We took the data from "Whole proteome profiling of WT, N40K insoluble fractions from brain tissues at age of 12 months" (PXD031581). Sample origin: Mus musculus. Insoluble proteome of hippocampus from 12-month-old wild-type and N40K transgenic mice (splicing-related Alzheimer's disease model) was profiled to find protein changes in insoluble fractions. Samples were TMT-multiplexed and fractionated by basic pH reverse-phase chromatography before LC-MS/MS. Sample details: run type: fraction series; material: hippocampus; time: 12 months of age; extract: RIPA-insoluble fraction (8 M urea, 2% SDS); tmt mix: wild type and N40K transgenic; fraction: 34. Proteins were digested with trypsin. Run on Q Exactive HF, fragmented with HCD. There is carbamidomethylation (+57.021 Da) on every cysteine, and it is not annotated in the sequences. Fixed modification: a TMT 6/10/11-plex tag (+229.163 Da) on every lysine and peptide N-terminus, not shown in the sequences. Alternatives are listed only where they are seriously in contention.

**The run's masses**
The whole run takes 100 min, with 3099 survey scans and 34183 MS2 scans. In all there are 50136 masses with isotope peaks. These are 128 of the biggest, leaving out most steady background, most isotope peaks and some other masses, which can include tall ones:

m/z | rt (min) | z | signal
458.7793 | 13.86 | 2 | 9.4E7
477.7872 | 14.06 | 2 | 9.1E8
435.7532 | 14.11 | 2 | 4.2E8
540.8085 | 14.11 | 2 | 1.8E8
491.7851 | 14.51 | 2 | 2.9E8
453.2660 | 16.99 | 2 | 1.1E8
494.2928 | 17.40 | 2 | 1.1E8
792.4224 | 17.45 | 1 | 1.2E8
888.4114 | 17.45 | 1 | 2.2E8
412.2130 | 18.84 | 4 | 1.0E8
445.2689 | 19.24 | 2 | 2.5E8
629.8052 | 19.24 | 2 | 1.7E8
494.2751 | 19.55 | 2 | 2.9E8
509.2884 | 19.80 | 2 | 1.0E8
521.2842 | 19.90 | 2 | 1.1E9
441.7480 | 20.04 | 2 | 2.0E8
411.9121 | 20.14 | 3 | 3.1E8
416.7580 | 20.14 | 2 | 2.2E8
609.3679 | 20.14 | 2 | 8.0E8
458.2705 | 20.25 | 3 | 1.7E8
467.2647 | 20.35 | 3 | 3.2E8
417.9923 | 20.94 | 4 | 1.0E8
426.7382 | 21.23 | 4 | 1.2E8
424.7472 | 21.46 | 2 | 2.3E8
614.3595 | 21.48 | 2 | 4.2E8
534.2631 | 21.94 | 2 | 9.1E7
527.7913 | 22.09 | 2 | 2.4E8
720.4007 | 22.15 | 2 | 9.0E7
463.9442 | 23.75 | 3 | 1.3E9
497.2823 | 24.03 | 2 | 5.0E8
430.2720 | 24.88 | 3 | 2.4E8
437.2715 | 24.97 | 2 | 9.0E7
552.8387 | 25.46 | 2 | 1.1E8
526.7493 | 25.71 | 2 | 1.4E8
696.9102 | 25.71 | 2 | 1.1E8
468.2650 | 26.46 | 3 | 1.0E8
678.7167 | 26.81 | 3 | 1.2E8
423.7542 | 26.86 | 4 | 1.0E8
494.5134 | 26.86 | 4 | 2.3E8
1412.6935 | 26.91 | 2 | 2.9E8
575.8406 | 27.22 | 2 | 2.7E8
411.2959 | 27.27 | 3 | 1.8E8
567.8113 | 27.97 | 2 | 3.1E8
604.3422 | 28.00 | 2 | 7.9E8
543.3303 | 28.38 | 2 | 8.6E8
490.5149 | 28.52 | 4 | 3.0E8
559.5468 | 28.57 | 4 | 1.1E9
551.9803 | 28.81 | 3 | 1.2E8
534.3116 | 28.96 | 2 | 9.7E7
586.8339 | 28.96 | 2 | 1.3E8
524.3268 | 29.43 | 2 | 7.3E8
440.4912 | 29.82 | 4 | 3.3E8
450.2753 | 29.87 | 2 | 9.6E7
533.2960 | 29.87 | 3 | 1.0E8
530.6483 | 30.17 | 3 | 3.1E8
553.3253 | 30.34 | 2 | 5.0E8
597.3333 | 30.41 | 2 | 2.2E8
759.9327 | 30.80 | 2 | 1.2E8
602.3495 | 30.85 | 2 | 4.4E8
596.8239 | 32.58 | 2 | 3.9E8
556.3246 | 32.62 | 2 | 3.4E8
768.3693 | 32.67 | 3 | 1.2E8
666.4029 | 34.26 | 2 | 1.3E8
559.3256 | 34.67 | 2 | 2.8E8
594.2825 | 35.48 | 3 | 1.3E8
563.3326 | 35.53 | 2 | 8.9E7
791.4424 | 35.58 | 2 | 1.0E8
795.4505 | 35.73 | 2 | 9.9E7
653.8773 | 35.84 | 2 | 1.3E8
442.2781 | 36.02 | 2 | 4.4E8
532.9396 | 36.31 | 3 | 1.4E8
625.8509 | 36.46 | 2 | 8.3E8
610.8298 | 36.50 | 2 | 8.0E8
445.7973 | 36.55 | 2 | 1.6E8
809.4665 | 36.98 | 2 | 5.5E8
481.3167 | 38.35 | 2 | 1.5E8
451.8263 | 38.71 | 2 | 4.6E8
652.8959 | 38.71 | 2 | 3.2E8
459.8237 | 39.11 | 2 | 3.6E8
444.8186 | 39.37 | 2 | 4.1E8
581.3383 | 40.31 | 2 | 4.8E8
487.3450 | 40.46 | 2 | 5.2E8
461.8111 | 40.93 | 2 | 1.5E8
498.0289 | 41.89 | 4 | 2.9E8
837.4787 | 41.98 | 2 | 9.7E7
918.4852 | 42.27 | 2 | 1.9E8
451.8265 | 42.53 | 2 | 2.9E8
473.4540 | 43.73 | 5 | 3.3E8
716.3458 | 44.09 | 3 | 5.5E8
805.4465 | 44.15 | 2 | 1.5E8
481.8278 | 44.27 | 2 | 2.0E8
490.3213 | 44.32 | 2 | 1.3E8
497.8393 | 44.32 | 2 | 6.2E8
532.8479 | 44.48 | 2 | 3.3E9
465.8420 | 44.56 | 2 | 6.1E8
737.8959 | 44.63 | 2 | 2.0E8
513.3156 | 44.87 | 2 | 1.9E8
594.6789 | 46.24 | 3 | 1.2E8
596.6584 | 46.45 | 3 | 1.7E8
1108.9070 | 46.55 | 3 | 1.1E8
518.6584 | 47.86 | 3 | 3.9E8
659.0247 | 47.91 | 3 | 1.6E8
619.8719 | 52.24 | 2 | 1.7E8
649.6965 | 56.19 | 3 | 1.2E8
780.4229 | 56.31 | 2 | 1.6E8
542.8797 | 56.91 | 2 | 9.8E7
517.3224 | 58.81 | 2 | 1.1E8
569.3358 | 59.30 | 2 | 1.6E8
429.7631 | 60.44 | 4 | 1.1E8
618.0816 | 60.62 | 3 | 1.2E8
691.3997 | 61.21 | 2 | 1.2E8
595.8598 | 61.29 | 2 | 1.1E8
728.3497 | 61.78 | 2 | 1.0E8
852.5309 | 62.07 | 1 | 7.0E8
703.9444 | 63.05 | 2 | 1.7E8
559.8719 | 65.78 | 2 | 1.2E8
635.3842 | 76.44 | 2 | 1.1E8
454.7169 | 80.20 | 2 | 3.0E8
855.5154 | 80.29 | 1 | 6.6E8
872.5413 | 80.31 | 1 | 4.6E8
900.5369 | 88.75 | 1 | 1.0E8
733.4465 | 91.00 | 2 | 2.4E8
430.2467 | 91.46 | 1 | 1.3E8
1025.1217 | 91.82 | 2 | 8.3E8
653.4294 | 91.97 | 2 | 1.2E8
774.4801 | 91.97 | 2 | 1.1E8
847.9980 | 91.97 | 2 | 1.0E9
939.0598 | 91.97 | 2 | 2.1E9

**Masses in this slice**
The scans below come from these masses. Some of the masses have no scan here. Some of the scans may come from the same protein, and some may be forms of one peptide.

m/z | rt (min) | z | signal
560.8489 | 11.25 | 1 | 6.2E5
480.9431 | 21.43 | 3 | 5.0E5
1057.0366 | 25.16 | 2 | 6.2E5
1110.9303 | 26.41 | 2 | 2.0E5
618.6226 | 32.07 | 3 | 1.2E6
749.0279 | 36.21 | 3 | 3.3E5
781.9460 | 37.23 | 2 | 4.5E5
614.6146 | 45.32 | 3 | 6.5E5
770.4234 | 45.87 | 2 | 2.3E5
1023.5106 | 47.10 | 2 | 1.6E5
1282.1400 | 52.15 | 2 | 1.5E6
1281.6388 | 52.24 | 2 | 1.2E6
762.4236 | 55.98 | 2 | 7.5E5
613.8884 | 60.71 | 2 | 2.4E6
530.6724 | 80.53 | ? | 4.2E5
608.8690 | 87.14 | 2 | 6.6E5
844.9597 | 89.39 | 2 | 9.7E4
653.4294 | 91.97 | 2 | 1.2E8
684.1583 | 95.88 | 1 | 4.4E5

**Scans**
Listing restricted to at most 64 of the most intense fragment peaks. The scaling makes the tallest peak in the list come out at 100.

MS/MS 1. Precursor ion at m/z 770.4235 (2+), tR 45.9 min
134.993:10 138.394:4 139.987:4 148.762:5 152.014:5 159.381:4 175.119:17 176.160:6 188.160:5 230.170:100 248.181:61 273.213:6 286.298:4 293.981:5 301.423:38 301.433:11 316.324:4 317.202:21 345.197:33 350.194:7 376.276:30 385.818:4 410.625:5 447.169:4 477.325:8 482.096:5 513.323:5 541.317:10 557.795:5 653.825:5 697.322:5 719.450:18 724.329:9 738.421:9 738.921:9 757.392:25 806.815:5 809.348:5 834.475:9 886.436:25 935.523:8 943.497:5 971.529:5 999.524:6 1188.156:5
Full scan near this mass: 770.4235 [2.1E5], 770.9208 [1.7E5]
ID: DM(ox)LTDEITK [99%]
Protein: Focadhesin (Focad, A2AKG8)
Assigned peaks:
134.993 10 n/a
138.394 4 n/a
139.987 4 n/a
148.762 5 n/a
152.014 5 n/a
159.381 4 n/a
175.119 17 n/a
176.160 6 n/a
188.160 5 n/a
230.170 100 intact tag
248.181 61 n/a
273.213 6 n/a
286.298 4 n/a
293.981 5 n/a
301.423 38 n/a
301.433 11 n/a
316.324 4 n/a
317.202 21 a1
345.197 33 b1
350.194 7 n/a
376.276 30 y1
385.818 4 n/a
410.625 5 n/a
447.169 4 n/a
477.325 8 y2
482.096 5 n/a
513.323 5 n/a
541.317 10 b3-CH4SO
557.795 5 n/a
653.825 5 n/a
697.322 5 n/a
719.450 18 y4
724.329 9 n/a
738.421 9 prec-CH4SO++
738.921 9 prec-CH4SO++ isotope
757.392 25 b5-CH4SO
806.815 5 n/a
809.348 5 n/a
834.475 9 y5
886.436 25 b6-CH4SO
935.523 8 y6
943.497 5 n/a
971.529 5 n/a
999.524 6 b7-CH4SO
1188.156 5 n/a

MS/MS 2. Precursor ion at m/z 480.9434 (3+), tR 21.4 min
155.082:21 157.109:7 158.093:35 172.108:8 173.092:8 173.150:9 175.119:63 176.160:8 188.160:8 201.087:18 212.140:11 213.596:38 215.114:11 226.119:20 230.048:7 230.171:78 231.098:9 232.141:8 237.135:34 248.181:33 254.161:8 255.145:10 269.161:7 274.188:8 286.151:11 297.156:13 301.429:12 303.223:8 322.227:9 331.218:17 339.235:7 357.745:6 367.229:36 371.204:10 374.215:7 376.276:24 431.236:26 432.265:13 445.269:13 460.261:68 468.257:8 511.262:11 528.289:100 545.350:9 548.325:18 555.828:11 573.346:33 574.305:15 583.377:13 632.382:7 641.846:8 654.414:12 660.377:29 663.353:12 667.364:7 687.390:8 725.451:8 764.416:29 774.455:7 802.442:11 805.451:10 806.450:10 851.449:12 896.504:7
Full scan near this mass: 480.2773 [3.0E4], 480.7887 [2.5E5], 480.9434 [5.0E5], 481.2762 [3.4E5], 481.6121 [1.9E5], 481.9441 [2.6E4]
ID: TELSPRPGAAGR [99%]
Protein: Translation initiation factor eIF2B subunit delta (Eif2b4, Q61749)
Assigned peaks:
155.082 21 int(PG)
157.109 7 y1-H2O
158.093 35 y1-NH3
172.108 8 n/a
173.092 8 n/a
173.150 9 n/a
175.119 63 y1
176.160 8 n/a
188.160 8 n/a
201.087 18 n/a
212.140 11 n/a
213.596 38 n/a
215.114 11 y2-NH3
226.119 20 int(PGA)
230.048 7 n/a
230.171 78 intact tag
231.098 9 n/a
232.141 8 y2
237.135 34 n/a
248.181 33 n/a
254.161 8 int(PR)
255.145 10 n/a
269.161 7 n/a
274.188 8 n/a
286.151 11 y3-NH3
297.156 13 int(PGAA)
301.429 12 n/a
303.223 8 a1
322.227 9 n/a
331.218 17 b1
339.235 7 n/a
357.745 6 n/a
367.229 36 n/a
371.204 10 n/a
374.215 7 y4
376.276 24 n/a
431.236 26 y5
432.265 13 a2
445.269 13 n/a
460.261 68 b2
468.257 8 n/a
511.262 11 y6-NH3
528.289 100 y6
545.350 9 a3
548.325 18 n/a
555.828 11 n/a
573.346 33 b3
574.305 15 n/a
583.377 13 n/a
632.382 7 a4
641.846 8 n/a
654.414 12 n/a
660.377 29 b4
663.353 12 n/a
667.364 7 y7-NH3
687.390 8 n/a
725.451 8 n/a
764.416 29 y8-NH3
774.455 7 n/a
802.442 11 n/a
805.451 10 n/a
806.450 10 n/a
851.449 12 y9-NH3
896.504 7 b6-NH3

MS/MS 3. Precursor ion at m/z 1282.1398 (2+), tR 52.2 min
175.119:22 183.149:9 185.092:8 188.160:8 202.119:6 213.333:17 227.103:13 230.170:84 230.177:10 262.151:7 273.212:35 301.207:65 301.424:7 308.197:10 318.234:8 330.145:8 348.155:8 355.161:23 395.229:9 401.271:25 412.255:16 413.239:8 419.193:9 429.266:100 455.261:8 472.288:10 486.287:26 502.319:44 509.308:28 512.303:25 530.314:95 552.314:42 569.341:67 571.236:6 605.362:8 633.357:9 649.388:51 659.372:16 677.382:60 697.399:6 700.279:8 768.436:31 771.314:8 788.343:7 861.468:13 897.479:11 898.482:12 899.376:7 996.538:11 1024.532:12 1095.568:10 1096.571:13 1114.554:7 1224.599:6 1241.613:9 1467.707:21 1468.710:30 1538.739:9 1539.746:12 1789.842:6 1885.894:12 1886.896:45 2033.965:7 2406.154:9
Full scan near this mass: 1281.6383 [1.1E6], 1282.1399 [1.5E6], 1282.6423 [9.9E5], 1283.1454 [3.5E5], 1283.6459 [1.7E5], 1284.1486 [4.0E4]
ID: AQTFPSYAPEQSEEAQPPLSR selected as M+1 [99%]
Protein: Docking protein 6 (Dok6, Q2MHE5)
Assigned peaks:
175.119 22 y1
183.149 9 n/a
185.092 8 int(PS)
188.160 8 n/a
202.119 6 n/a
213.333 17 n/a
227.103 13 int(PE)
230.170 84 intact tag
230.177 10 n/a
262.151 7 y2
273.212 35 a1
301.207 65 b1
301.424 7 n/a
308.197 10 int(PPL)
318.234 8 n/a
330.145 8 int(PSY-H2O)
348.155 8 int(PSY)
355.161 23 int(PEQ)
395.229 9 int(PPLS)
401.271 25 a2
412.255 16 n/a
413.239 8 n/a
419.193 9 int(PSYA)
429.266 100 b2
455.261 8 y4-NH3
472.288 10 y4
486.287 26 n/a
502.319 44 a3
509.308 28 n/a
512.303 25 b3-H2O
530.314 95 b3
552.314 42 y5-NH3
569.341 67 y5
571.236 6 int(PEQSE)
605.362 8 n/a
633.357 9 n/a
649.388 51 a4
659.372 16 b4-H2O
677.382 60 b4
697.399 6 y6
700.279 8 int(PEQSEE)
768.436 31 y7
771.314 8 n/a
788.343 7 n/a
861.468 13 b6
897.479 11 y8
898.482 12 y8 isotope
899.376 7 n/a
996.538 11 a7
1024.532 12 b7
1095.568 10 b8
1096.571 13 b8 isotope
1114.554 7 n/a
1224.599 6 n/a
1241.613 9 y11
1467.707 21 y13
1468.710 30 y13 isotope
1538.739 9 y14
1539.746 12 y14 isotope
1789.842 6 n/a
1885.894 12 y17
1886.896 45 y17 isotope
2033.965 7 n/a
2406.154 9 n/a

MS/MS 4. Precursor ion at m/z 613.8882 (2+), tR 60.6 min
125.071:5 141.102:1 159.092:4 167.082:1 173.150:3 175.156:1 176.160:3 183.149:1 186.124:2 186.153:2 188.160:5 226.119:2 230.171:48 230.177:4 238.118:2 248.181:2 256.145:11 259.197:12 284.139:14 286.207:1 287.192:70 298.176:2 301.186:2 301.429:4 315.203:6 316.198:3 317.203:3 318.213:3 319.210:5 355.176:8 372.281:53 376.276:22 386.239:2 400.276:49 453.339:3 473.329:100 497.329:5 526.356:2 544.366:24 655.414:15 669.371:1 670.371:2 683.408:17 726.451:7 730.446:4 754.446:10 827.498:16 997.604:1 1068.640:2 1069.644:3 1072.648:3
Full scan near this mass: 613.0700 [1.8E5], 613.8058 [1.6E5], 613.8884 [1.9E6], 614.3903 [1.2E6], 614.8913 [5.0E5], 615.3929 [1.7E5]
ID: GLPWAPK [99%]
Protein: Striatin-interacting protein 1 (Strip1, Q8C079) (or a close relative)
Assigned peaks:
125.071 5 n/a
141.102 1 n/a
159.092 4 Imm-W
167.082 1 n/a
173.150 3 n/a
175.156 1 n/a
176.160 3 n/a
183.149 1 n/a
186.124 2 n/a
186.153 2 n/a
188.160 5 n/a
226.119 2 n/a
230.171 48 intact tag
230.177 4 n/a
238.118 2 n/a
248.181 2 n/a
256.145 11 int(PW-CO)
259.197 12 a1
284.139 14 int(PW)
286.207 1 n/a
287.192 70 b1
298.176 2 n/a
301.186 2 n/a
301.429 4 n/a
315.203 6 n/a
316.198 3 n/a
317.203 3 n/a
318.213 3 n/a
319.210 5 n/a
355.176 8 int(PWA)
372.281 53 a2
376.276 22 y1
386.239 2 n/a
400.276 49 b2
453.339 3 n/a
473.329 100 y2
497.329 5 b3
526.356 2 y3-H2O
544.366 24 y3
655.414 15 a4
669.371 1 n/a
670.371 2 n/a
683.408 17 b4
726.451 7 a5
730.446 4 y4
754.446 10 b5
827.498 16 y5
997.604 1 n/a
1068.640 2 n/a
1069.644 3 n/a
1072.648 3 n/a

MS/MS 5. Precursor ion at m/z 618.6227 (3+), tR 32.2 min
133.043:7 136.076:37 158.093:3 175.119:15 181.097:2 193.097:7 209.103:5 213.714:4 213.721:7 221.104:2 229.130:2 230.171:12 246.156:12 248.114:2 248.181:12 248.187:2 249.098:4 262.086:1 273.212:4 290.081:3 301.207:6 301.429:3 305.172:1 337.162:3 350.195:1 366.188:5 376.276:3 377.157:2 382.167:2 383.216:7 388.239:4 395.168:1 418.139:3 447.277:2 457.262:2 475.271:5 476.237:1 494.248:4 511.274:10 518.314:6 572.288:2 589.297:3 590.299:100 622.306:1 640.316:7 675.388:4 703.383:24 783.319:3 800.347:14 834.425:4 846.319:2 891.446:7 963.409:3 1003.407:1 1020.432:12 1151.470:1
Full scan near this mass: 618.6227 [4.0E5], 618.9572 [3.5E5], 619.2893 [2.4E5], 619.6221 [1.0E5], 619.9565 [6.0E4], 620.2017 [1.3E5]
ID: ASSDLMGYCEQHAR [99%]
Protein: Guanine nucleotide-binding protein G(I)/G(S)/G(O) subunit gamma-7 (Gng7, Q61016)
Assigned peaks:
133.043 7 Imm-C(cam)
136.076 37 Imm-Y
158.093 3 y1-NH3
175.119 15 y1
181.097 2 n/a
193.097 7 n/a
209.103 5 int(HA)
213.714 4 n/a
213.721 7 n/a
221.104 2 n/a
229.130 2 y2-NH3
230.171 12 intact tag
246.156 12 y2
248.114 2 n/a
248.181 12 n/a
248.187 2 n/a
249.098 4 n/a
262.086 1 int(CE-CO)
273.212 4 a1
290.081 3 int(CE)
301.207 6 b1
301.429 3 n/a
305.172 1 n/a
337.162 3 int(QHA)
350.195 1 n/a
366.188 5 y3-NH3
376.276 3 n/a
377.157 2 int(EQH-H2O)
382.167 2 n/a
383.216 7 y3
388.239 4 b2
395.168 1 int(EQH)
418.139 3 int(CEQ)
447.277 2 a3
457.262 2 b3-H2O
475.271 5 b3
476.237 1 n/a
494.248 4 y4-NH3
511.274 10 y4
518.314 6 n/a
572.288 2 b4-H2O
589.297 3 n/a
590.299 100 b4
622.306 1 y5-H2O
640.316 7 y5
675.388 4 a5
703.383 24 b5
783.319 3 y6-NH3
800.347 14 y6
834.425 4 b6
846.319 2 n/a
891.446 7 b7
963.409 3 y7
1003.407 1 y8-NH3
1020.432 12 y8
1151.470 1 y9

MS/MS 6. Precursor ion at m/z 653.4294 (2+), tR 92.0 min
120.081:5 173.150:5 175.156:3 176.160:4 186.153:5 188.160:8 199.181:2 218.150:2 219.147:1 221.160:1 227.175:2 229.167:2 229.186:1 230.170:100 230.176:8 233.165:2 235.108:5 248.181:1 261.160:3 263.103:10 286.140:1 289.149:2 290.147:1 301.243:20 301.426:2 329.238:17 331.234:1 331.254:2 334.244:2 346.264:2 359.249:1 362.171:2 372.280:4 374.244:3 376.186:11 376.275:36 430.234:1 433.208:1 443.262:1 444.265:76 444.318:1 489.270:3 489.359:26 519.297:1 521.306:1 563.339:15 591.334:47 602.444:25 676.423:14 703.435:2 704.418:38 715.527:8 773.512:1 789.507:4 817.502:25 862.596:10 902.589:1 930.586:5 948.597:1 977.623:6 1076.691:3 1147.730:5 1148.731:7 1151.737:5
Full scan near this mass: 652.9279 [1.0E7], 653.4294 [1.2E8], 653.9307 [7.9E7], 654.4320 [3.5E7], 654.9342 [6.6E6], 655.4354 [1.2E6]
ID: VDFILLK [90%]; else VDFIIIK [10%]
Protein: Tenascin-R (Tnr, Q8BYI9) (or a close relative)
Assigned peaks for the first candidate:
120.081 5 Imm-F
173.150 5 n/a
175.156 3 n/a
176.160 4 n/a
186.153 5 n/a
188.160 8 n/a
199.181 2 int(IL-CO)
218.150 2 n/a
219.147 1 n/a
221.160 1 n/a
227.175 2 int(IL)
229.167 2 n/a
229.186 1 n/a
230.170 100 intact tag
230.176 8 n/a
233.165 2 int(FI-CO)
235.108 5 int(DF-CO)
248.181 1 n/a
261.160 3 int(FI)
263.103 10 int(DF)
286.140 1 n/a
289.149 2 n/a
290.147 1 n/a
301.243 20 a1
301.426 2 n/a
329.238 17 b1
331.234 1 n/a
331.254 2 n/a
334.244 2 n/a
346.264 2 n/a
359.249 1 y1-NH3
362.171 2 n/a
372.280 4 n/a
374.244 3 int(FIL)
376.186 11 int(DFI)
376.275 36 y1
430.234 1 n/a
433.208 1 n/a
443.262 1 n/a
444.265 76 b2
444.318 1 n/a
489.270 3 int(DFIL)
489.359 26 y2
519.297 1 n/a
521.306 1 n/a
563.339 15 a3
591.334 47 b3
602.444 25 y3
676.423 14 a4
703.435 2 n/a
704.418 38 b4
715.527 8 y4
773.512 1 n/a
789.507 4 a5
817.502 25 b5
862.596 10 y5
902.589 1 a6
930.586 5 b6
948.597 1 n/a
977.623 6 y6
1076.691 3 n/a
1147.730 5 n/a
1148.731 7 n/a
1151.737 5 n/a

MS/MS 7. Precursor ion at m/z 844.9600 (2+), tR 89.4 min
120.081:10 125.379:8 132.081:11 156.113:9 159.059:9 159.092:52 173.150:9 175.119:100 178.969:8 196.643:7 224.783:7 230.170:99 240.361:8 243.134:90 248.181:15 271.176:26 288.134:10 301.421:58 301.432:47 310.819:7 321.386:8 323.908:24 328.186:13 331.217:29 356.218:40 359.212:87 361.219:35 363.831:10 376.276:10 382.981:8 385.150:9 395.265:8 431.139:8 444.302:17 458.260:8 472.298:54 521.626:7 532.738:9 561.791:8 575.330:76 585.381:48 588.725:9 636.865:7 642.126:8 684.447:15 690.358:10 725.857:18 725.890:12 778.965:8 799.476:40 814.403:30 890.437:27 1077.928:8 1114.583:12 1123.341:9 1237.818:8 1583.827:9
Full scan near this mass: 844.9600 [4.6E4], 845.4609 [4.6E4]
ID: ELIVDAEDTWIR [99%]
Protein: Tenascin-R (Tnr, Q8BYI9)
Assigned peaks:
120.081 10 n/a
125.379 8 n/a
132.081 11 n/a
156.113 9 n/a
159.059 9 n/a
159.092 52 Imm-W
173.150 9 n/a
175.119 100 y1
178.969 8 n/a
196.643 7 n/a
224.783 7 n/a
230.170 99 intact tag
240.361 8 n/a
243.134 90 n/a
248.181 15 n/a
271.176 26 y2-NH3
288.134 10 int(TW)
301.421 58 n/a
301.432 47 n/a
310.819 7 n/a
321.386 8 n/a
323.908 24 n/a
328.186 13 int(IVD)
331.217 29 a1
356.218 40 n/a
359.212 87 b1
361.219 35 n/a
363.831 10 n/a
376.276 10 n/a
382.981 8 n/a
385.150 9 n/a
395.265 8 n/a
431.139 8 int(DAED)
444.302 17 a2
458.260 8 n/a
472.298 54 b2
521.626 7 n/a
532.738 9 n/a
561.791 8 n/a
575.330 76 y4
585.381 48 b3
588.725 9 n/a
636.865 7 n/a
642.126 8 n/a
684.447 15 b4
690.358 10 y5
725.857 18 n/a
725.890 12 n/a
778.965 8 n/a
799.476 40 b5
814.403 30 n/a
890.437 27 y7
1077.928 8 n/a
1114.583 12 b8
1123.341 9 n/a
1237.818 8 n/a
1583.827 9 n/a

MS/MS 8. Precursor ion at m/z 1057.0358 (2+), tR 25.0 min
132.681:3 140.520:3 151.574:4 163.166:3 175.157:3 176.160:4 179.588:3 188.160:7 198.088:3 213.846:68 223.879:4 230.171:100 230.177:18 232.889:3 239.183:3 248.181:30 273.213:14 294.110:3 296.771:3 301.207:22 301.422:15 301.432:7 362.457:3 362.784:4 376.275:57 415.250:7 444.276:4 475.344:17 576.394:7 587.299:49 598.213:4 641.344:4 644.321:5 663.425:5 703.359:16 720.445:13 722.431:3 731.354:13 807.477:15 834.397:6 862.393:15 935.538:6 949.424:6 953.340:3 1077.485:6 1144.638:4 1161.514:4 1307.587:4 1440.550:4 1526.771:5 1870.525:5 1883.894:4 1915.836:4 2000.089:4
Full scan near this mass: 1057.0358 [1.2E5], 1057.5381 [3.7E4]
ID: ANGDGSMSQTQSGSTVK [99%]
Protein: Protease 1 (P15636, Achromobacter lyticus), a common contaminant
Assigned peaks:
132.681 3 n/a
140.520 3 n/a
151.574 4 n/a
163.166 3 n/a
175.157 3 n/a
176.160 4 n/a
179.588 3 n/a
188.160 7 n/a
198.088 3 n/a
213.846 68 n/a
223.879 4 n/a
230.171 100 intact tag
230.177 18 n/a
232.889 3 n/a
239.183 3 n/a
248.181 30 n/a
273.213 14 a1
294.110 3 n/a
296.771 3 n/a
301.207 22 b1
301.422 15 n/a
301.432 7 n/a
362.457 3 n/a
362.784 4 n/a
376.275 57 y1
415.250 7 b2
444.276 4 a3
475.344 17 y2
576.394 7 y3
587.299 49 b4
598.213 4 n/a
641.344 4 n/a
644.321 5 b5
663.425 5 y4
703.359 16 a6
720.445 13 y5
722.431 3 n/a
731.354 13 b6
807.477 15 y6
834.397 6 a7
862.393 15 b7
935.538 6 y7
949.424 6 b8
953.340 3 n/a
1077.485 6 b9
1144.638 4 n/a
1161.514 4 b10-NH3
1307.587 4 n/a
1440.550 4 n/a
1526.771 5 y13
1870.525 5 n/a
1883.894 4 n/a
1915.836 4 n/a
2000.089 4 n/a

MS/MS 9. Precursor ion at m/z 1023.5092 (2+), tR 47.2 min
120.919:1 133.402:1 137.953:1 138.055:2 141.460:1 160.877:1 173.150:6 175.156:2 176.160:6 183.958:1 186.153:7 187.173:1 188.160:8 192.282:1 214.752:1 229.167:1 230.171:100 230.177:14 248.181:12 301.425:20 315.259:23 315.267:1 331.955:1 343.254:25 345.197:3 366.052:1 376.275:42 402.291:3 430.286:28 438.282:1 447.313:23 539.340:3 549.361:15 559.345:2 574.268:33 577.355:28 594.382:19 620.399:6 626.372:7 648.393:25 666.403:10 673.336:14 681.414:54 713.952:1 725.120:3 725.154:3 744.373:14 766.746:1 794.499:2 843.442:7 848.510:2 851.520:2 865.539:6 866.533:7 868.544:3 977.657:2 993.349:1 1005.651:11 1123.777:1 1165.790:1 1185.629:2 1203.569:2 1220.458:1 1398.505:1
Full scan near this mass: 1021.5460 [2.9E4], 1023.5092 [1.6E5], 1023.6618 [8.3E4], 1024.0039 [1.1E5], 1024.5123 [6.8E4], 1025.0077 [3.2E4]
ID: DNDVAVTNCAMSYK [99%]
Protein: Tenascin-R (Tnr, Q8BYI9)
Assigned peaks:
120.919 1 n/a
133.402 1 n/a
137.953 1 n/a
138.055 2 n/a
141.460 1 n/a
160.877 1 n/a
173.150 6 n/a
175.156 2 n/a
176.160 6 n/a
183.958 1 n/a
186.153 7 n/a
187.173 1 n/a
188.160 8 n/a
192.282 1 n/a
214.752 1 n/a
229.167 1 n/a
230.171 100 intact tag
230.177 14 n/a
248.181 12 n/a
301.425 20 n/a
315.259 23 n/a
315.267 1 n/a
331.955 1 n/a
343.254 25 n/a
345.197 3 b1
366.052 1 n/a
376.275 42 y1
402.291 3 n/a
430.286 28 n/a
438.282 1 n/a
447.313 23 n/a
539.340 3 y2
549.361 15 n/a
559.345 2 n/a
574.268 33 b3
577.355 28 n/a
594.382 19 n/a
620.399 6 n/a
626.372 7 y3
648.393 25 n/a
666.403 10 n/a
673.336 14 b4
681.414 54 n/a
713.952 1 n/a
725.120 3 n/a
725.154 3 n/a
744.373 14 b5
766.746 1 n/a
794.499 2 n/a
843.442 7 b6
848.510 2 n/a
851.520 2 n/a
865.539 6 n/a
866.533 7 n/a
868.544 3 n/a
977.657 2 n/a
993.349 1 n/a
1005.651 11 n/a
1123.777 1 n/a
1165.790 1 n/a
1185.629 2 n/a
1203.569 2 y8
1220.458 1 n/a
1398.505 1 n/a

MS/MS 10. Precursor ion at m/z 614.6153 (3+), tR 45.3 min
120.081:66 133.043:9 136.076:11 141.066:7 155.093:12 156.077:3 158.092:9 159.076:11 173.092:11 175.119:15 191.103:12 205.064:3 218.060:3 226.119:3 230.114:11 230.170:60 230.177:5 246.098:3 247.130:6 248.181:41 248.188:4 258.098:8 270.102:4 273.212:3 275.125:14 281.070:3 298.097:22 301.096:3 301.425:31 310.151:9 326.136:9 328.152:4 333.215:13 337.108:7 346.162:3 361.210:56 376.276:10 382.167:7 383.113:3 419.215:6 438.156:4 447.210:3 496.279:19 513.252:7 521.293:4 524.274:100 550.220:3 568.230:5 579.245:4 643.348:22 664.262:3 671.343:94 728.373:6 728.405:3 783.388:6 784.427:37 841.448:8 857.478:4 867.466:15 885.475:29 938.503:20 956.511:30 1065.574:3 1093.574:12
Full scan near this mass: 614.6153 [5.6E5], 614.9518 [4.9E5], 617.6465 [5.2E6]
ID: MYFLTAHHCGM(ox)GTA [90%]; else MYFLTAHH(ox)CGMGTA [10%]
Protein: Protease 1 (P15636, Achromobacter lyticus), a common contaminant
Assigned peaks for the first candidate:
120.081 66 Imm-F
133.043 9 Imm-C(cam)
136.076 11 Imm-Y
141.066 7 int(GT-H2O)
155.093 12 n/a
156.077 3 n/a
158.092 9 n/a
159.076 11 int(GT)
173.092 11 y2-H2O
175.119 15 n/a
191.103 12 y2
205.064 3 int(GM(ox))
218.060 3 int(CG)
226.119 3 n/a
230.114 11 y3-H2O
230.170 60 intact tag
230.177 5 n/a
246.098 3 n/a
247.130 6 int(HH-CO)
248.181 41 n/a
248.188 4 n/a
258.098 8 n/a
270.102 4 int(HC-CO)
273.212 3 n/a
275.125 14 int(HH)
281.070 3 n/a
298.097 22 int(HC)
301.096 3 n/a
301.425 31 n/a
310.151 9 int(TAH)
326.136 9 n/a
328.152 4 n/a
333.215 13 a1
337.108 7 n/a
346.162 3 int(AHH)
361.210 56 b1
376.276 10 n/a
382.167 7 n/a
383.113 3 n/a
419.215 6 n/a
438.156 4 n/a
447.210 3 int(TAHH)
496.279 19 a2
513.252 7 n/a
521.293 4 n/a
524.274 100 b2
550.220 3 n/a
568.230 5 n/a
579.245 4 n/a
643.348 22 a3
664.262 3 n/a
671.343 94 b3
728.373 6 n/a
728.405 3 n/a
783.388 6 n/a
784.427 37 b4
841.448 8 n/a
857.478 4 a5
867.466 15 b5-H2O
885.475 29 b5
938.503 20 b6-H2O
956.511 30 b6
1065.574 3 a7
1093.574 12 b7

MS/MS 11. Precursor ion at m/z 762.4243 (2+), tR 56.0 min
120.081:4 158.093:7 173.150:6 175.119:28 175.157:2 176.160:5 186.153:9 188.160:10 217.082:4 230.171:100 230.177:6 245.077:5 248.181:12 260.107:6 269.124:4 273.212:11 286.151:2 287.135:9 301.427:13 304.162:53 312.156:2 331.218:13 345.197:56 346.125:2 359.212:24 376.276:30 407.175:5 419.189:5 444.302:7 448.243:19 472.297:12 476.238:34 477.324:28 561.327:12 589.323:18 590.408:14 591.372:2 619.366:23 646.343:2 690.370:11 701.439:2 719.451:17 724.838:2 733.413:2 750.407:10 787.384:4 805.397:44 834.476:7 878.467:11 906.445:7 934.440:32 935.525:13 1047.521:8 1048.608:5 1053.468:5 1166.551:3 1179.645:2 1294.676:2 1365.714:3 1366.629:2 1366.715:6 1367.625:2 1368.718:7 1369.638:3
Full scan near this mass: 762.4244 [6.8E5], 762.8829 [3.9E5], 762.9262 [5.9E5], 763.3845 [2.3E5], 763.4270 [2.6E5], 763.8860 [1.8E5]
Relative to scan 1, this peptide measures about 16.00 Da lighter. Recurring here: that scan's b1, y1, y2, y4, y5 and y6.
ID: DMLTDEITK [99%]
Protein: Focadhesin (Focad, A2AKG8)
Assigned peaks:
120.081 4 n/a
158.093 7 n/a
173.150 6 n/a
175.119 28 n/a
175.157 2 n/a
176.160 5 n/a
186.153 9 n/a
188.160 10 n/a
217.082 4 int(TD)
230.171 100 intact tag
230.177 6 n/a
245.077 5 int(DE)
248.181 12 n/a
260.107 6 n/a
269.124 4 n/a
273.212 11 n/a
286.151 2 n/a
287.135 9 n/a
301.427 13 n/a
304.162 53 n/a
312.156 2 n/a
331.218 13 n/a
345.197 56 b1
346.125 2 int(TDE)
359.212 24 n/a
376.276 30 y1
407.175 5 n/a
419.189 5 n/a
444.302 7 n/a
448.243 19 a2
472.297 12 n/a
476.238 34 b2
477.324 28 y2
561.327 12 a3
589.323 18 b3
590.408 14 y3
591.372 2 n/a
619.366 23 n/a
646.343 2 n/a
690.370 11 b4
701.439 2 y4-H2O
719.451 17 y4
724.838 2 n/a
733.413 2 n/a
750.407 10 n/a
787.384 4 b5-H2O
805.397 44 b5
834.476 7 y5
878.467 11 n/a
906.445 7 a6
934.440 32 b6
935.525 13 y6
1047.521 8 b7
1048.608 5 y7
1053.468 5 n/a
1166.551 3 n/a
1179.645 2 y8
1294.676 2 n/a
1365.714 3 n/a
1366.629 2 n/a
1366.715 6 n/a
1367.625 2 n/a
1368.718 7 n/a
1369.638 3 n/a
Probable co-eluting peptide: EIFMQVEDER, 2+, precursor 762.88. Ions: y1 175.119, y2 304.162, y3 419.189, b2 472.297, b3 619.366, b4 750.407, b5 878.467, y8 1053.468, y9 1166.551

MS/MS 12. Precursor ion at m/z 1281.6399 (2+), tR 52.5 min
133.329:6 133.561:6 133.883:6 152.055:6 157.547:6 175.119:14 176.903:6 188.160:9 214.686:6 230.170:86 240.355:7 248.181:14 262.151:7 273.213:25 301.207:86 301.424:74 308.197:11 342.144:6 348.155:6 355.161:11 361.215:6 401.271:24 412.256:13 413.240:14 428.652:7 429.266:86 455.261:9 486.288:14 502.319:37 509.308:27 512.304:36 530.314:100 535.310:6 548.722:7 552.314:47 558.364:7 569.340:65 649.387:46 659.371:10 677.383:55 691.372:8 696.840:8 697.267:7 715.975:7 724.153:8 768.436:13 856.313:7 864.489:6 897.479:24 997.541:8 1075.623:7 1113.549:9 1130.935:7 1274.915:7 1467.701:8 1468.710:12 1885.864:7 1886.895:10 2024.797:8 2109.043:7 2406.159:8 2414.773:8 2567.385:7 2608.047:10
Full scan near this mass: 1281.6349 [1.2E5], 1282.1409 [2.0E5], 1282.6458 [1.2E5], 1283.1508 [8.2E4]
ID: AQTFPSYAPEQSEEAQPPLSR [99%]
Protein: Docking protein 6 (Dok6, Q2MHE5)
Assigned peaks:
133.329 6 n/a
133.561 6 n/a
133.883 6 n/a
152.055 6 n/a
157.547 6 n/a
175.119 14 y1
176.903 6 n/a
188.160 9 n/a
214.686 6 n/a
230.170 86 intact tag
240.355 7 n/a
248.181 14 n/a
262.151 7 y2
273.213 25 a1
301.207 86 b1
301.424 74 n/a
308.197 11 int(PPL)
342.144 6 n/a
348.155 6 int(PSY)
355.161 11 int(PEQ)
361.215 6 n/a
401.271 24 a2
412.256 13 n/a
413.240 14 n/a
428.652 7 n/a
429.266 86 b2
455.261 9 y4-NH3
486.288 14 n/a
502.319 37 a3
509.308 27 n/a
512.304 36 b3-H2O
530.314 100 b3
535.310 6 n/a
548.722 7 n/a
552.314 47 y5-NH3
558.364 7 n/a
569.340 65 y5
649.387 46 a4
659.371 10 b4-H2O
677.383 55 b4
691.372 8 n/a
696.840 8 n/a
697.267 7 n/a
715.975 7 n/a
724.153 8 n/a
768.436 13 y7
856.313 7 n/a
864.489 6 n/a
897.479 24 y8
997.541 8 n/a
1075.623 7 n/a
1113.549 9 y10
1130.935 7 n/a
1274.915 7 n/a
1467.701 8 y13
1468.710 12 y13 isotope
1885.864 7 n/a
1886.895 10 n/a
2024.797 8 n/a
2109.043 7 n/a
2406.159 8 n/a
2414.773 8 n/a
2567.385 7 n/a
2608.047 10 n/a

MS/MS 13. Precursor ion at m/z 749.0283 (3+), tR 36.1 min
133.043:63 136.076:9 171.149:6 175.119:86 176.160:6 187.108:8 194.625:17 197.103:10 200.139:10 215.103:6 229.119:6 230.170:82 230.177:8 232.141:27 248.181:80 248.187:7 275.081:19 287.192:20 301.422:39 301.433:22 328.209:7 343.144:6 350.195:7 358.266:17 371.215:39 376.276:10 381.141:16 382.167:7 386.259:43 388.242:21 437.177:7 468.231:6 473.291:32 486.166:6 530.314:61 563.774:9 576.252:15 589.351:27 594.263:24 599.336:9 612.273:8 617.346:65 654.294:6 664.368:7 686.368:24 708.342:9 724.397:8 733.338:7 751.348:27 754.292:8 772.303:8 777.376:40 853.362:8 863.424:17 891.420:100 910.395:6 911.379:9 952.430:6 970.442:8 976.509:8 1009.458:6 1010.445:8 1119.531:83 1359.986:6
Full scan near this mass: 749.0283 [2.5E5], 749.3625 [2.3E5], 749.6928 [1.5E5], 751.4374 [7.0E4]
ID: GVSGSCNIDVVCPEGD(-h2o)GRR [85%]
Protein: Protease 1 (P15636, Achromobacter lyticus), a common contaminant
Assigned peaks:
133.043 63 Imm-C(cam)
136.076 9 n/a
171.149 6 n/a
175.119 86 y1
176.160 6 n/a
187.108 8 int(VS)
194.625 17 y3++
197.103 10 n/a
200.139 10 n/a
215.103 6 int(DV)
229.119 6 int(ID)
230.170 82 intact tag
230.177 8 n/a
232.141 27 n/a
248.181 80 n/a
248.187 7 n/a
275.081 19 int(CN)
287.192 20 b1
301.422 39 n/a
301.433 22 n/a
328.209 7 n/a
343.144 6 n/a
350.195 7 n/a
358.266 17 a2
371.215 39 y3-NH3
376.276 10 n/a
381.141 16 int(PEGD(-h2o))
382.167 7 n/a
386.259 43 b2
388.242 21 y3
437.177 7 n/a
468.231 6 y4-NH3
473.291 32 b3
486.166 6 n/a
530.314 61 b4
563.774 9 y10++
576.252 15 n/a
589.351 27 a5
594.263 24 int(PEGD(-h2o)GR)
599.336 9 b5-H2O
612.273 8 n/a
617.346 65 b5
654.294 6 y6-NH3
664.368 7 n/a
686.368 24 n/a
708.342 9 n/a
724.397 8 n/a
733.338 7 n/a
751.348 27 y7-NH3
754.292 8 n/a
772.303 8 n/a
777.376 40 b6
853.362 8 n/a
863.424 17 a7
891.420 100 b7
910.395 6 y8-H2O
911.379 9 y8-NH3
952.430 6 n/a
970.442 8 n/a
976.509 8 n/a
1009.458 6 y9-H2O
1010.445 8 y9-NH3
1119.531 83 b9
1359.986 6 n/a

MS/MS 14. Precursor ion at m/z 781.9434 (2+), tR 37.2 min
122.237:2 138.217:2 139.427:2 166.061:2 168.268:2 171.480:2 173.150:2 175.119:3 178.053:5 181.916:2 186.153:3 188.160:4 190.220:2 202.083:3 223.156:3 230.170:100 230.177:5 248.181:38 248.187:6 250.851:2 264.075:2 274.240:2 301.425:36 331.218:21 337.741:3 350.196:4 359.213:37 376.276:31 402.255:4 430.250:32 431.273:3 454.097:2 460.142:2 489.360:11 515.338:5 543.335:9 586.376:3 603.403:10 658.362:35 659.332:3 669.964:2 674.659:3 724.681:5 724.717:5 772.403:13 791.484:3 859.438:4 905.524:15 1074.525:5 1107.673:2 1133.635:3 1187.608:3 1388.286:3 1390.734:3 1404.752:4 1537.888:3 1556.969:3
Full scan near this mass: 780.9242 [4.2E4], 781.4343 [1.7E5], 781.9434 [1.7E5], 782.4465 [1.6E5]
ID: EALDNSTNLK [99%]
Protein: Tectonin beta-propeller repeat-containing protein 1 (Tecpr1, Q80VP0)
Assigned peaks:
122.237 2 n/a
138.217 2 n/a
139.427 2 n/a
166.061 2 n/a
168.268 2 n/a
171.480 2 n/a
173.150 2 n/a
175.119 3 n/a
178.053 5 n/a
181.916 2 n/a
186.153 3 n/a
188.160 4 n/a
190.220 2 n/a
202.083 3 int(NS)
223.156 3 n/a
230.170 100 intact tag
230.177 5 n/a
248.181 38 n/a
248.187 6 n/a
250.851 2 n/a
264.075 2 n/a
274.240 2 n/a
301.425 36 n/a
331.218 21 a1
337.741 3 n/a
350.196 4 n/a
359.213 37 b1
376.276 31 y1
402.255 4 a2
430.250 32 b2
431.273 3 n/a
454.097 2 n/a
460.142 2 n/a
489.360 11 y2
515.338 5 a3
543.335 9 b3
586.376 3 y3-NH3
603.403 10 y3
658.362 35 b4
659.332 3 n/a
669.964 2 n/a
674.659 3 n/a
724.681 5 n/a
724.717 5 n/a
772.403 13 b5
791.484 3 y5
859.438 4 b6
905.524 15 y6
1074.525 5 b8
1107.673 2 n/a
1133.635 3 y8
1187.608 3 b9
1388.286 3 n/a
1390.734 3 n/a
1404.752 4 n/a
1537.888 3 n/a
1556.969 3 n/a

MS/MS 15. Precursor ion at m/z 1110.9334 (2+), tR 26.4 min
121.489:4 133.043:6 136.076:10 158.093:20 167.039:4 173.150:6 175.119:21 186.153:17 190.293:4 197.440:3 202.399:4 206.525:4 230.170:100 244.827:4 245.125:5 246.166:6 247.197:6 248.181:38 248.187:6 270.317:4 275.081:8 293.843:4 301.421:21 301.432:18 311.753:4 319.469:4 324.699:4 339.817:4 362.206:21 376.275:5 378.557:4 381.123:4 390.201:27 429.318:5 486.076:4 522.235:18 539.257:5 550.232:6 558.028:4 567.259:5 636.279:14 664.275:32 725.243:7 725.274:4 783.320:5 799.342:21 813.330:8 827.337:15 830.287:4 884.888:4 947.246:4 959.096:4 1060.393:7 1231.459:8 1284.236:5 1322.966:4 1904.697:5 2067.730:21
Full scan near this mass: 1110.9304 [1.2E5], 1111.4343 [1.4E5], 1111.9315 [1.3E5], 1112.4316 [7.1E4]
ID: CCNYYGNSCGGCGYGSR [99%]
Protein: Keratin-associated protein 21-1 (Krtap21-1, Q925H4) (or a close relative), a common contaminant
Assigned peaks:
121.489 4 n/a
133.043 6 Imm-C(cam)
136.076 10 Imm-Y
158.093 20 y1-NH3
167.039 4 n/a
173.150 6 n/a
175.119 21 y1
186.153 17 n/a
190.293 4 n/a
197.440 3 n/a
202.399 4 n/a
206.525 4 n/a
230.170 100 intact tag
244.827 4 n/a
245.125 5 y2-NH3
246.166 6 n/a
247.197 6 n/a
248.181 38 n/a
248.187 6 n/a
270.317 4 n/a
275.081 8 int(CGG)
293.843 4 n/a
301.421 21 n/a
301.432 18 n/a
311.753 4 n/a
319.469 4 n/a
324.699 4 n/a
339.817 4 n/a
362.206 21 a1
376.275 5 n/a
378.557 4 n/a
381.123 4 int(CGY)
390.201 27 b1
429.318 5 n/a
486.076 4 n/a
522.235 18 a2
539.257 5 y5
550.232 6 b2
558.028 4 n/a
567.259 5 n/a
636.279 14 a3
664.275 32 b3
725.243 7 n/a
725.274 4 n/a
783.320 5 n/a
799.342 21 a4
813.330 8 y8
827.337 15 b4
830.287 4 n/a
884.888 4 n/a
947.246 4 n/a
959.096 4 n/a
1060.393 7 y10
1231.459 8 y12
1284.236 5 n/a
1322.966 4 n/a
1904.697 5 n/a
2067.730 21 n/a

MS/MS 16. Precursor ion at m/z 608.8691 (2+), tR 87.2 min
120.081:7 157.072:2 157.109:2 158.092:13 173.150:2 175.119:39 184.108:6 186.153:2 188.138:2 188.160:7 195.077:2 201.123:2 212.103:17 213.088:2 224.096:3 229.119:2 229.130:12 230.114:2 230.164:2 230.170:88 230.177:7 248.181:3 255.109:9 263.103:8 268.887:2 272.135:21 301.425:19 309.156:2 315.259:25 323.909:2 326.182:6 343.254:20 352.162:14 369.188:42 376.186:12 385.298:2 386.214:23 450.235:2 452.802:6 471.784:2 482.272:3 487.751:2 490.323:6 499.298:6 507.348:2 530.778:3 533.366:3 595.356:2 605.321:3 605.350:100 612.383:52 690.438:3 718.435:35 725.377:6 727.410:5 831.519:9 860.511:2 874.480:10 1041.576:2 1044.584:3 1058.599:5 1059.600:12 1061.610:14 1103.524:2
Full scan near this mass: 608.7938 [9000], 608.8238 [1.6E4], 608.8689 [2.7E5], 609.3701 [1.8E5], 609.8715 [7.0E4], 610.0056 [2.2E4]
ID: IFDLLPNR [99%]
Protein: Focadhesin (Focad, A2AKG8)
Assigned peaks:
120.081 7 Imm-F
157.072 2 n/a
157.109 2 y1-H2O
158.092 13 y1-NH3
173.150 2 n/a
175.119 39 y1
184.108 6 int(PN-CO)
186.153 2 n/a
188.138 2 n/a
188.160 7 n/a
195.077 2 n/a
201.123 2 int(DL-CO)
212.103 17 int(PN)
213.088 2 n/a
224.096 3 n/a
229.119 2 int(DL)
229.130 12 n/a
230.114 2 n/a
230.164 2 n/a
230.170 88 intact tag
230.177 7 n/a
248.181 3 n/a
255.109 9 n/a
263.103 8 int(FD)
268.887 2 n/a
272.135 21 y2-NH3
301.425 19 n/a
309.156 2 n/a
315.259 25 a1
323.909 2 n/a
326.182 6 n/a
343.254 20 b1
352.162 14 n/a
369.188 42 y3-NH3
376.186 12 int(FDL)
385.298 2 n/a
386.214 23 y3
450.235 2 n/a
452.802 6 n/a
471.784 2 n/a
482.272 3 y4-NH3
487.751 2 n/a
490.323 6 b2
499.298 6 y4
507.348 2 n/a
530.778 3 n/a
533.366 3 n/a
595.356 2 y5-NH3
605.321 3 n/a
605.350 100 b3
612.383 52 y5
690.438 3 a4
718.435 35 b4
725.377 6 n/a
727.410 5 y6
831.519 9 b5
860.511 2 n/a
874.480 10 y7
1041.576 2 n/a
1044.584 3 n/a
1058.599 5 n/a
1059.600 12 n/a
1061.610 14 n/a
1103.524 2 n/a

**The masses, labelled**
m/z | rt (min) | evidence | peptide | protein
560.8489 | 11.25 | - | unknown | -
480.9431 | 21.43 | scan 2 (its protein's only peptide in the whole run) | TELSPRPGAAGR | Eif2b4 (rests on one peptide)
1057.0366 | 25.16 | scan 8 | ANGDGSMSQTQSGSTVK | Protease 1 (P15636) of Achromobacter lyticus, a contaminant
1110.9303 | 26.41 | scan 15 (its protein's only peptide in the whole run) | CCNYYGNSCGGCGYGSR | Krtap21-1 (or a close relative), a contaminant (rests on one peptide)
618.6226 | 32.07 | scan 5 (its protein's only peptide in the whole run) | ASSDLMGYCEQHAR | Gng7 (rests on one peptide)
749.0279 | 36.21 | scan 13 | GVSGSCNIDVVCPEGD(-h2o)GRR | Protease 1 (P15636) of Achromobacter lyticus, a contaminant
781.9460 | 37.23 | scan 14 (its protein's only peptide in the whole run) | EALDNSTNLK | Tecpr1 (rests on one peptide)
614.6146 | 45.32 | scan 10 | MYFLTAHHCGM(ox)GTA (site uncertain) | Protease 1 (P15636) of Achromobacter lyticus, a contaminant
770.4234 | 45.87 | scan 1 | DM(ox)LTDEITK | Focad
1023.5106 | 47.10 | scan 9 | DNDVAVTNCAMSYK | Tnr
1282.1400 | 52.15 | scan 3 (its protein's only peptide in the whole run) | AQTFPSYAPEQSEEAQPPLSR selected as M+1 | Dok6 (rests on one peptide)
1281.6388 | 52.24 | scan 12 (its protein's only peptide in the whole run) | AQTFPSYAPEQSEEAQPPLSR | Dok6 (rests on one peptide)
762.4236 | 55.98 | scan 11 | DMLTDEITK | Focad
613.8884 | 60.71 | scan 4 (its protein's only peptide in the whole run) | GLPWAPK | Strip1 (or a close relative) (rests on one peptide)
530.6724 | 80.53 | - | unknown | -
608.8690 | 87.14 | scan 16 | IFDLLPNR | Focad
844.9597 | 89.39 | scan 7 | ELIVDAEDTWIR | Tnr
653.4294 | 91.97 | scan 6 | VDFILLK | Tnr (or a close relative)
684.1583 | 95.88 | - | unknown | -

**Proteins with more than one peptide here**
- Scans 1, 11 and 16: 2 peptides of Focadhesin (Focad, A2AKG8). These scans cover residues 936-944 and 1534-1541 of its 1798 residues.
- Scans 6, 7 and 9: 3 peptides of Tenascin-R (Tnr, Q8BYI9). These scans cover residues 531-537, 1084-1095 and 1282-1295 of its 1358 residues. 1 of the peptides could also come from a close relative.
- Scans 8, 10 and 13: 3 peptides of Protease 1 (P15636, Achromobacter lyticus), a common contaminant. These scans cover residues 206-224, 255-268 and 295-311 of its 653 residues.